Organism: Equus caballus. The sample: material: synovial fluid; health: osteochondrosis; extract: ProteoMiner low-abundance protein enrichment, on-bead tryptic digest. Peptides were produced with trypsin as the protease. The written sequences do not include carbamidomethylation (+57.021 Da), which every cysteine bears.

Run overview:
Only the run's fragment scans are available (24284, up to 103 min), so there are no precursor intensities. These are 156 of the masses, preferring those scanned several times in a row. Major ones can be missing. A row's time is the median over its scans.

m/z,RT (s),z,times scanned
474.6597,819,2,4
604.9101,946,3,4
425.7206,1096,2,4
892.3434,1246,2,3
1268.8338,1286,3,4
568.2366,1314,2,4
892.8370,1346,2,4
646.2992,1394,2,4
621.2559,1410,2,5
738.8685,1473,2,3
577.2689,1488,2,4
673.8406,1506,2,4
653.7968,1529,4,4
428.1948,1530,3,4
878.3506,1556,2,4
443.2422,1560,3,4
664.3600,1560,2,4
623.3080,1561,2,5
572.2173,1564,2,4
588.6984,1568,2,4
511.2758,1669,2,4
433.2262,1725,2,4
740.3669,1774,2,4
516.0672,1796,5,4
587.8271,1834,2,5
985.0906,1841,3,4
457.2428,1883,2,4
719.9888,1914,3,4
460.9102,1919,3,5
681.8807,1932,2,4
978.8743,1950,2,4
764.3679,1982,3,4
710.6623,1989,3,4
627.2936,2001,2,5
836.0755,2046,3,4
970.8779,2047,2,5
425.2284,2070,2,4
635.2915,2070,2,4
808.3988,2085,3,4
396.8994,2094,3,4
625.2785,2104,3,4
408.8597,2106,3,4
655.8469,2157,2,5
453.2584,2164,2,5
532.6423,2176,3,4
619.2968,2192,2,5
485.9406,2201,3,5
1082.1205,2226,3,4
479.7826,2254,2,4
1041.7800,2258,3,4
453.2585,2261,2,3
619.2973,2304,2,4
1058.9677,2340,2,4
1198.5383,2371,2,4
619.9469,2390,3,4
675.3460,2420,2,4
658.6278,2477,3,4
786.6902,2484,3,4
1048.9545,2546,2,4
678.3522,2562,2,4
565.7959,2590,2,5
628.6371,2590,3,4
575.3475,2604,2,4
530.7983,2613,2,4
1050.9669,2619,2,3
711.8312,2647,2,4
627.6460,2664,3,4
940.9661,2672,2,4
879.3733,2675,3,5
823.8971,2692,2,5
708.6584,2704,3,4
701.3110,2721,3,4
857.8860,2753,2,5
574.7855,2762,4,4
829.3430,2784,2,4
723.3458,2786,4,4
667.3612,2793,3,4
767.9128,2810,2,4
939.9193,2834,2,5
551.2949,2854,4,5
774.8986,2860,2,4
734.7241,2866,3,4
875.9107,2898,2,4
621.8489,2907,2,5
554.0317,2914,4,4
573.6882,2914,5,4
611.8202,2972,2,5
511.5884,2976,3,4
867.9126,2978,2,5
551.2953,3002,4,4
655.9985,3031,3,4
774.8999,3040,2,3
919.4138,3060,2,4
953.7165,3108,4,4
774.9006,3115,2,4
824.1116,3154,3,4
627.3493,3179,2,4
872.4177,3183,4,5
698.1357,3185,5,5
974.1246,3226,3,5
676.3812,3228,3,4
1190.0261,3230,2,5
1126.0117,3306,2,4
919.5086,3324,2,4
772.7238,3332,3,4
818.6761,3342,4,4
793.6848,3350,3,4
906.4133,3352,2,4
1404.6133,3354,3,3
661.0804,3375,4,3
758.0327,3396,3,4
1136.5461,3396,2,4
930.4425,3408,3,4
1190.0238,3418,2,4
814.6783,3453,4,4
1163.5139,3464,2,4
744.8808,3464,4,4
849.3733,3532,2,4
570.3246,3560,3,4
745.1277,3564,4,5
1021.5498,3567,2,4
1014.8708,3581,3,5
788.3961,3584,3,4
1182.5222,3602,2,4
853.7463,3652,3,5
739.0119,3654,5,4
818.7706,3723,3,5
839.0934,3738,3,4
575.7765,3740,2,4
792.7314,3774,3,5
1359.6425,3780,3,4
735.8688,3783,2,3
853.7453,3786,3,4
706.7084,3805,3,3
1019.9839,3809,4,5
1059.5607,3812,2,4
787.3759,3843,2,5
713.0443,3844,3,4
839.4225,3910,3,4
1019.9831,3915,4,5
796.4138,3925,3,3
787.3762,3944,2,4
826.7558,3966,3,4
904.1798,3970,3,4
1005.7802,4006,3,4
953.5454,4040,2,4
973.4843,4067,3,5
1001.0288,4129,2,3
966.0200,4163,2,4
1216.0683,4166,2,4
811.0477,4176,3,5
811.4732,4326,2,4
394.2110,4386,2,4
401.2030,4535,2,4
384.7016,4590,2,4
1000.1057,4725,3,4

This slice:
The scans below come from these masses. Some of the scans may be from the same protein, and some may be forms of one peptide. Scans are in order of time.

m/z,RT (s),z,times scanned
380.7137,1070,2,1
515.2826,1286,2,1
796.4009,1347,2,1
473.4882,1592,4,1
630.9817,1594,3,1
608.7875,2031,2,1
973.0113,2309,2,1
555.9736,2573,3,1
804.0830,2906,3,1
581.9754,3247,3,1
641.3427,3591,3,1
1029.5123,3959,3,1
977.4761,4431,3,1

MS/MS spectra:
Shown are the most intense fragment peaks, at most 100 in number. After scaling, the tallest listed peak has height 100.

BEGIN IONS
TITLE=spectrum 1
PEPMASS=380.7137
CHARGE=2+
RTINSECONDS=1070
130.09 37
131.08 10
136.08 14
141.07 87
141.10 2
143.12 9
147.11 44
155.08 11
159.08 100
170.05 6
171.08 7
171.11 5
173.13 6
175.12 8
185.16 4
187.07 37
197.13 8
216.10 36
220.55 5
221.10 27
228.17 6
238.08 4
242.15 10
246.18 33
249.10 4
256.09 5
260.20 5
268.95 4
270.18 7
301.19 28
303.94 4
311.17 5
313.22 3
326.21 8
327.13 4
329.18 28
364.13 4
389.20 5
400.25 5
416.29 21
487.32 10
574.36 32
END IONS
Ranking:
1. GESAGLVK | 0.90
Source protein: Inter-alpha-trypsin inhibitor heavy chain 4 (ITIH4, A0A3Q2H3F6)
Ions assigned: 130.09 [y1-NH3] | 143.12 [GL-CO internal] | 147.11 [y1] | 159.08 [a2] | 171.11 [GL internal] | 187.07 [b2] | 216.10 [SAG internal] | 228.17 [y2-H2O] | 242.15 [AGL internal] | 246.18 [y2] | 256.09 [b3-H2O] | 270.18 [GLV internal] | 327.13 [b4-H2O] | 329.18 [SAGL internal] | 416.29 [y4] | 487.32 [y5] | 574.36 [y6]

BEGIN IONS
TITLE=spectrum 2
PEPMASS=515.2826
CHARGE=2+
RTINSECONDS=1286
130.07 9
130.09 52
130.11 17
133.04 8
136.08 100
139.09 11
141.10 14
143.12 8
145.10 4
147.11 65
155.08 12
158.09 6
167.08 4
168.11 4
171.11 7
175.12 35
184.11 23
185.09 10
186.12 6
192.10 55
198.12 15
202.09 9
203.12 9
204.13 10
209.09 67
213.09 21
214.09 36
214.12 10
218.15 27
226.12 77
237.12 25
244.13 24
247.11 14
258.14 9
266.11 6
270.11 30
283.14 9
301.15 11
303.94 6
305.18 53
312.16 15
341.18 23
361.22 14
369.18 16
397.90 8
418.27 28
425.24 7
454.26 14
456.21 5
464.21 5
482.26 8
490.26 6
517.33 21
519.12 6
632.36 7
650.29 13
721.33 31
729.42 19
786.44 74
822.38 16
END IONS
Ranking:
1. DKGPDVLSAK | 0.99
Source protein: Inter-alpha-trypsin inhibitor heavy chain 4 (ITIH4, A0A3Q2H3F6)
Ions assigned: 130.09 [y1-NH3] | 147.11 [y1] | 218.15 [y2] | 226.12 [b2-H2O] | 244.13 [b2] | 270.11 [GPD internal] | 283.14 [b3-H2O] | 301.15 [b3] | 305.18 [y3] | 312.16 [PDV internal] | 369.18 [GPDV internal] | 418.27 [y4] | 425.24 [PDVL internal] | 517.33 [y5] | 632.36 [y6] | 729.42 [y7] | 786.44 [y8]

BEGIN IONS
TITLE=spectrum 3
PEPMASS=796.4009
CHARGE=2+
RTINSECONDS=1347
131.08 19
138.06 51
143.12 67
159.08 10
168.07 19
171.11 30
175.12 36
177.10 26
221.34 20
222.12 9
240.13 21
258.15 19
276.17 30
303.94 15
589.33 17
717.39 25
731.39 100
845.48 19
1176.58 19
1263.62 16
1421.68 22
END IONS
Ranking:
1. AVSASDSEKQALETR | 0.99
Source protein: Inter-alpha-trypsin inhibitor heavy chain 4 (ITIH4, A0A3Q2H3F6)
Ions assigned: 131.08 [SA-CO internal] | 143.12 [a2] | 159.08 [SA internal] | 171.11 [b2] | 175.12 [y1] | 240.13 [b3-H2O] | 258.15 [b3] | 276.17 [y2] | 589.33 [y5] | 717.39 [y6] | 845.48 [y7] | 1176.58 [y10] | 1263.62 [y11] | 1421.68 [y13]

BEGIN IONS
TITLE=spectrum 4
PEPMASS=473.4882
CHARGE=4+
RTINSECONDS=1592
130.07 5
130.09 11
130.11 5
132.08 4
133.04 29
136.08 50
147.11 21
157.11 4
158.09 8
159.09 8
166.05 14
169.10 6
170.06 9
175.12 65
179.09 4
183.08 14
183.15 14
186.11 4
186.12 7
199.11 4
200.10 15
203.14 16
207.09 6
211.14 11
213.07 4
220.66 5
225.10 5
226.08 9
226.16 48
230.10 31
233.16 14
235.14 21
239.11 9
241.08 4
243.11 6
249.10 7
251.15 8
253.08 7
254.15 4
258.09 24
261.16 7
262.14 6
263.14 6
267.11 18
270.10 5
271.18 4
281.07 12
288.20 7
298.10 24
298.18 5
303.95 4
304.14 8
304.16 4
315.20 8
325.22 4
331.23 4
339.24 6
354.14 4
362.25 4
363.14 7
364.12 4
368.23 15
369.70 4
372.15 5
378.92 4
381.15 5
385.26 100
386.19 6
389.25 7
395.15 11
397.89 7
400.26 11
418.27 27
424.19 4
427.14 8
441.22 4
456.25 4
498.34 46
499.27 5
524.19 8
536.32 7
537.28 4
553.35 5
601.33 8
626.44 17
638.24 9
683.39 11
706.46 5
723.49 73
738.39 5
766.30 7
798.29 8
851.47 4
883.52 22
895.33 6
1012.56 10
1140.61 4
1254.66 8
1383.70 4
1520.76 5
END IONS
Ranking:
1. LPCHENQECPKLPLR | 0.99
Source protein: Fibulin-1 (FBLN1, A0A5F5PHD4)
Ions assigned: 133.04 [immonium C(cam)] | 157.11 [y1-H2O] | 158.09 [y1-NH3] | 175.12 [y1] | 183.15 [a2] | 211.14 [b2] | 271.18 [y2-NH3] | 288.20 [y2] | 339.24 [PKL internal] | 354.14 [ENQ-H2O internal] | 362.25 [y6(2+)] | 363.14 [HEN-H2O internal] | 368.23 [y3-NH3] | 372.15 [ENQ internal] | 381.15 [HEN internal] | 385.26 [y3] | 386.19 [CPK internal] | 395.15 [PCH internal] | 427.14 [CHE internal] | 498.34 [y4] | 499.27 [CPKL internal] | 524.19 [PCHE internal] | 626.44 [y5] | 638.24 [PCHEN internal] | 706.46 [y6-NH3] | 723.49 [y6] | 766.30 [PCHENQ internal] | 883.52 [y7] | 1012.56 [y8] | 1140.61 [y9] | 1254.66 [y10] | 1383.70 [y11] | 1520.76 [y12]

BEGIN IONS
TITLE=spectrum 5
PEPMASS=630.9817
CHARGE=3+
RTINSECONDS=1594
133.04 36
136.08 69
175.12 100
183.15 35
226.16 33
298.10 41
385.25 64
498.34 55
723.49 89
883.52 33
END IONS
The same neutral mass as scan 4, in a different charge state and at about the same time. Recurring here: scan 4's y1, y3, y4, y6 and y7.
Ranking:
1. LPCHENQECPKLPLR | 0.90
Source protein: Fibulin-1 (FBLN1, A0A5F5PHD4)
Ions assigned: 133.04 [immonium C(cam)] | 175.12 [y1] | 183.15 [a2] | 226.16 [PK internal] | 298.10 [CH internal] | 385.25 [y3] | 498.34 [y4] | 723.49 [y6] | 883.52 [y7]

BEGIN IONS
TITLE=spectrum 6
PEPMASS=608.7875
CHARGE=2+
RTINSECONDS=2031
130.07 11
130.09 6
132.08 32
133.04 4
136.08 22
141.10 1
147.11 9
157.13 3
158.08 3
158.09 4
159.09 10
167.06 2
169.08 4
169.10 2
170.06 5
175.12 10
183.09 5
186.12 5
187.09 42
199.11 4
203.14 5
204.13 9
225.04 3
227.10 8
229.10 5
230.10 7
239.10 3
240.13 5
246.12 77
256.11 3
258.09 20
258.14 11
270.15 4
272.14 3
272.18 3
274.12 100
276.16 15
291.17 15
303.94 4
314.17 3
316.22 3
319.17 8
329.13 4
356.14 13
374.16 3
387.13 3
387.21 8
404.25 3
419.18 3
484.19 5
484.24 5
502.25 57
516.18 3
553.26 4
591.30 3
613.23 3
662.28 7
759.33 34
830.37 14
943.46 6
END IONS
Ranking:
1. SWIAPCPEEK | 0.99
Source protein: Phosphatidylinositol-glycan-specific phospholipase D (GPLD1, A0A9L0RLW0)
Ions assigned: 130.09 [y1-NH3] | 133.04 [immonium C(cam)] | 141.10 [AP-CO internal] | 147.11 [y1] | 159.09 [immonium W] | 169.10 [AP internal] | 199.11 [PE-CO internal] | 227.10 [PE internal] | 230.10 [PC-CO internal] | 246.12 [a2] | 256.11 [b2-H2O] | 258.09 [PC internal] | 258.14 [y2-H2O] | 274.12 [b2] | 276.16 [y2] | 329.13 [APC internal] | 356.14 [PEE internal] | 387.13 [CPE internal] | 387.21 [b3] | 484.19 [PCPE internal] | 484.24 [y4-H2O] | 502.25 [y4] | 516.18 [CPEE internal] | 613.23 [PCPEE internal] | 662.28 [y5] | 759.33 [y6] | 830.37 [y7] | 943.46 [y8]

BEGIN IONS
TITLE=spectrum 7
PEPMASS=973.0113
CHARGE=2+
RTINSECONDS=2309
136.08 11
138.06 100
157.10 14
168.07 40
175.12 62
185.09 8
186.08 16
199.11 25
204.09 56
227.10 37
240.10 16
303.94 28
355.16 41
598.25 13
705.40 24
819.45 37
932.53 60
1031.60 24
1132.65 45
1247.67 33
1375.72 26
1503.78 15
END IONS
Ranking:
1. KSPEQQDTVLNGNFIVR | 0.99
Source protein: Inter-alpha-trypsin inhibitor heavy chain 4 (ITIH4, A0A3Q2H3F6)
Ions assigned: 157.10 [SP-CO internal] | 175.12 [y1] | 185.09 [SP internal] | 199.11 [b2-NH3] | 227.10 [PE internal] | 355.16 [PEQ internal] | 598.25 [PEQQD internal] | 705.40 [y6] | 819.45 [y7] | 932.53 [y8] | 1031.60 [y9] | 1132.65 [y10] | 1247.67 [y11] | 1375.72 [y12]

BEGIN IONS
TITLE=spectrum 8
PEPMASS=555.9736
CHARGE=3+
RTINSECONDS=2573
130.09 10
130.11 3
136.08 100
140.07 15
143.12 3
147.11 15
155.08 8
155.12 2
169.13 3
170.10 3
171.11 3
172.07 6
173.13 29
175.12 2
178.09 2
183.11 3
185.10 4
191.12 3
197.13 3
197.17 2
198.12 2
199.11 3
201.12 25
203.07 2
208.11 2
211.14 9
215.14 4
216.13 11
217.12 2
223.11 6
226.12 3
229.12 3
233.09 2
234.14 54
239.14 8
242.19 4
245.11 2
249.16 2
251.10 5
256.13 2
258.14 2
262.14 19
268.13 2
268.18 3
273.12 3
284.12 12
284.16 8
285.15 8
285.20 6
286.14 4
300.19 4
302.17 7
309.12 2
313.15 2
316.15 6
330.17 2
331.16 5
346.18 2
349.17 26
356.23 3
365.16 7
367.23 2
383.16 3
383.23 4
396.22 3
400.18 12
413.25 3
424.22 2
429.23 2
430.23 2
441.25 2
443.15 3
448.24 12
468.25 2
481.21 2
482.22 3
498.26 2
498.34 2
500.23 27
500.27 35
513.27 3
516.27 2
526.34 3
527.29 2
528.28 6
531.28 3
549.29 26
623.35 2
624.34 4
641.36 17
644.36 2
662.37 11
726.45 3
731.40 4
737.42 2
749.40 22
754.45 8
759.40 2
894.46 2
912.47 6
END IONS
Ranking:
1. LKNGIDIYSLTVDSK | 0.99
Source protein: Inter-alpha-trypsin inhibitor heavy chain 4 (ITIH4, A0A3Q2H3F6)
Ions assigned: 130.09 [y1-NH3] | 136.08 [immonium Y] | 143.12 [GI-CO internal] | 147.11 [y1] | 171.11 [GI internal] | 172.07 [NG internal] | 173.13 [SL-CO internal] | 183.11 [SL-H2O internal] | 197.13 [LT-H2O internal] | 198.12 [b4-H2O(2+)] | 201.12 [SL internal] | 203.07 [DS internal] | 215.14 [LT internal] | 216.13 [y2-H2O] | 217.12 [y2-NH3] | 223.11 [YS-CO internal] | 229.12 [ID internal] | 233.09 [YS-H2O internal] | 234.14 [y2] | 242.19 [b2] | 251.10 [YS internal] | 284.16 [SLT-H2O internal] | 285.15 [NGI internal] | 286.14 [GID internal] | 302.17 [SLT internal] | 316.15 [TVD internal] | 331.16 [y3-H2O] | 349.17 [y3] | 356.23 [b3] | 396.22 [b4-NH3] | 400.18 [NGID internal] | 413.25 [b4] | 429.23 [LTVD internal] | 430.23 [y4-H2O] | 448.24 [y4] | 498.34 [a5] | 526.34 [b5] | 531.28 [y5-H2O] | 549.29 [y5] | 623.35 [b6-H2O] | 624.34 [b6-NH3] | 641.36 [b6] | 644.36 [y6-H2O] | 662.37 [y6] | 726.45 [a7] | 731.40 [y7-H2O] | 737.42 [b7-NH3] | 749.40 [y7] | 754.45 [b7] | 894.46 [y8-H2O] | 912.47 [y8]

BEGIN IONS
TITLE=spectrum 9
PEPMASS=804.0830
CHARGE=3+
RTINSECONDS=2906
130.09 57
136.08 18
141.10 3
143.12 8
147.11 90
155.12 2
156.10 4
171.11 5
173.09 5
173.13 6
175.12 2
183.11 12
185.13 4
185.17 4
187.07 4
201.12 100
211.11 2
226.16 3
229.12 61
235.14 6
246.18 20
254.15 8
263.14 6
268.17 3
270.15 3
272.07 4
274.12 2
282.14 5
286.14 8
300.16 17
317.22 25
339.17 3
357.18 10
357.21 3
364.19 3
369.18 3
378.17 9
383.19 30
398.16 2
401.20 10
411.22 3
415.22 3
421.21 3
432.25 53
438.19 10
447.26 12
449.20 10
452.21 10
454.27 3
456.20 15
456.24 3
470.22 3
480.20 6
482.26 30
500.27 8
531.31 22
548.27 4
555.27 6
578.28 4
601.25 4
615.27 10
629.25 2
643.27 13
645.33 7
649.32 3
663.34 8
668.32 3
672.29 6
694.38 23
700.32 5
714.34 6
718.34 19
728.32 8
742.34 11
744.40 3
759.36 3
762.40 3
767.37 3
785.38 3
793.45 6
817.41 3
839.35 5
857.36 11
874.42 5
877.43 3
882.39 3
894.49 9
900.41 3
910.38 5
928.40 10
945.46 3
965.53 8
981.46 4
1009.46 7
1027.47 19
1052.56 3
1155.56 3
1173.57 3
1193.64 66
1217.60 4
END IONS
Ranking: unidentified

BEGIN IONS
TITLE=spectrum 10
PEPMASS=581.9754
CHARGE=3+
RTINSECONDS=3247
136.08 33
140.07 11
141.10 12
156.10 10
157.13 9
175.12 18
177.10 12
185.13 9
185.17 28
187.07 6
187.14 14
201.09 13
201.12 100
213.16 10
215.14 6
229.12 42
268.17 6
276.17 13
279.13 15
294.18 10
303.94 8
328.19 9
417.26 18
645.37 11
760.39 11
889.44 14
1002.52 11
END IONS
Ranking:
1. DIVIAETLEDLDKNR | 0.99
Source protein: Reticulocalbin-3 (RCN3, F6Q6A8)
Ions assigned: 157.13 [IA-CO internal] | 175.12 [y1] | 185.13 [IA internal] | 185.17 [IV-CO internal] | 187.14 [TL-CO internal] | 201.09 [AE internal] | 201.12 [a2] | 213.16 [IV internal] | 215.14 [TL internal] | 229.12 [b2] | 328.19 [b3] | 417.26 [y3] | 645.37 [y5] | 760.39 [y6] | 889.44 [y7] | 1002.52 [y8]

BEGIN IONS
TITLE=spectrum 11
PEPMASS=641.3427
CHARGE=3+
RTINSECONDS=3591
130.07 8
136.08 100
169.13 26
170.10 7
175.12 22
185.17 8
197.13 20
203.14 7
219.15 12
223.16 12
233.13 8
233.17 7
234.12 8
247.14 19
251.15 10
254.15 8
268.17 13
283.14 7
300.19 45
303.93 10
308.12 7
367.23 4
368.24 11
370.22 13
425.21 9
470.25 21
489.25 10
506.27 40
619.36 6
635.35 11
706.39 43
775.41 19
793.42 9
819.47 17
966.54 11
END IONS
Ranking:
1. HISSPLASYFLSLPYAR | 0.99
Source protein: Phosphatidylinositol-glycan-specific phospholipase D (GPLD1, A0A9L0RLW0)
Ions assigned: 136.08 [immonium Y] | 175.12 [y1] | 223.16 [a2] | 251.15 [b2] | 425.21 [b4] | 489.25 [y4-NH3] | 506.27 [y4] | 619.36 [y5] | 635.35 [b6] | 706.39 [b7] | 775.41 [b8-H2O] | 793.42 [b8] | 819.47 [y7] | 966.54 [y8]

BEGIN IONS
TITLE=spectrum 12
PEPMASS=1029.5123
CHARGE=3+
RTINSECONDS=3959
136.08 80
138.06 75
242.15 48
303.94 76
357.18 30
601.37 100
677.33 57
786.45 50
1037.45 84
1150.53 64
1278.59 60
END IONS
Ranking:
1. RIYEDSDSALQLQDFYQEVANPLLMK | 0.60
Source protein: Inter-alpha-trypsin inhibitor heavy chain 4 (ITIH4, A0A3Q2H3F6), if the peptide is right
Ions assigned: 136.08 [immonium Y] | 242.15 [LQ internal] | 357.18 [LQD internal] | 601.37 [y5] | 677.33 [b5] | 786.45 [y7] | 1037.45 [b9] | 1150.53 [b10] | 1278.59 [b11]

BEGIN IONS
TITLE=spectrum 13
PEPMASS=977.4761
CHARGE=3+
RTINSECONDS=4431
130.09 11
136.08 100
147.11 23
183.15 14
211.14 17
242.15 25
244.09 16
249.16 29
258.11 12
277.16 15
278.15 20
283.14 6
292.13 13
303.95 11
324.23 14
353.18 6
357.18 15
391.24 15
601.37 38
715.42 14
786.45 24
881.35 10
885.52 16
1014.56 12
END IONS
Ranking:
1. IYEDSDSALQLQDFYQEVANPLLMK | 0.90
Source protein: Inter-alpha-trypsin inhibitor heavy chain 4 (ITIH4, A0A3Q2H3F6)
Ions assigned: 130.09 [y1-NH3] | 136.08 [immonium Y] | 147.11 [y1] | 183.15 [PL-CO internal] | 211.14 [PL internal] | 242.15 [LQ internal] | 244.09 [QD internal] | 249.16 [a2] | 258.11 [QE internal] | 277.16 [b2] | 278.15 [y2] | 283.14 [ANP internal] | 292.13 [YQ internal] | 324.23 [PLL internal] | 357.18 [LQD internal] | 391.24 [y3] | 601.37 [y5] | 715.42 [y6] | 786.45 [y7] | 881.35 [b8] | 885.52 [y8] | 1014.56 [y9]

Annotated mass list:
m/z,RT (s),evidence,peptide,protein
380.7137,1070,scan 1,GESAGLVK,ITIH4
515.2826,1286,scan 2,DKGPDVLSAK,ITIH4
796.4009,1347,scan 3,AVSASDSEKQALETR,ITIH4
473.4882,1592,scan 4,LPCHENQECPKLPLR,FBLN1
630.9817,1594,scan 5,LPCHENQECPKLPLR,FBLN1
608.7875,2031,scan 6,SWIAPCPEEK,GPLD1
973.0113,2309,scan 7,KSPEQQDTVLNGNFIVR,ITIH4
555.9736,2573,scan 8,LKNGIDIYSLTVDSK,ITIH4
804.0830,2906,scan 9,not assigned,-
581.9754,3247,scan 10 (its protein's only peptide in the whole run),DIVIAETLEDLDKNR,RCN3 (rests on one peptide)
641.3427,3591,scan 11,HISSPLASYFLSLPYAR,GPLD1
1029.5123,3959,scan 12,RIYEDSDSALQLQDFYQEVANPLLMK (uncertain),"ITIH4, if the peptide is right"
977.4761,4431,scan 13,IYEDSDSALQLQDFYQEVANPLLMK,ITIH4

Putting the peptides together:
- Scans 1, 2, 3, 7, 8 and 13: 6 peptides of Inter-alpha-trypsin inhibitor heavy chain 4 (ITIH4, A0A3Q2H3F6). These scans cover residues 105-119, 188-195, 300-316, 516-540, 575-584 and 636-650 of its 984 residues. Scan 12 may belong here too.
- Scans 6 and 11: 2 peptides of Phosphatidylinositol-glycan-specific phospholipase D (GPLD1, A0A9L0RLW0). These scans cover residues 372-388 and 785-794 of its 848 residues.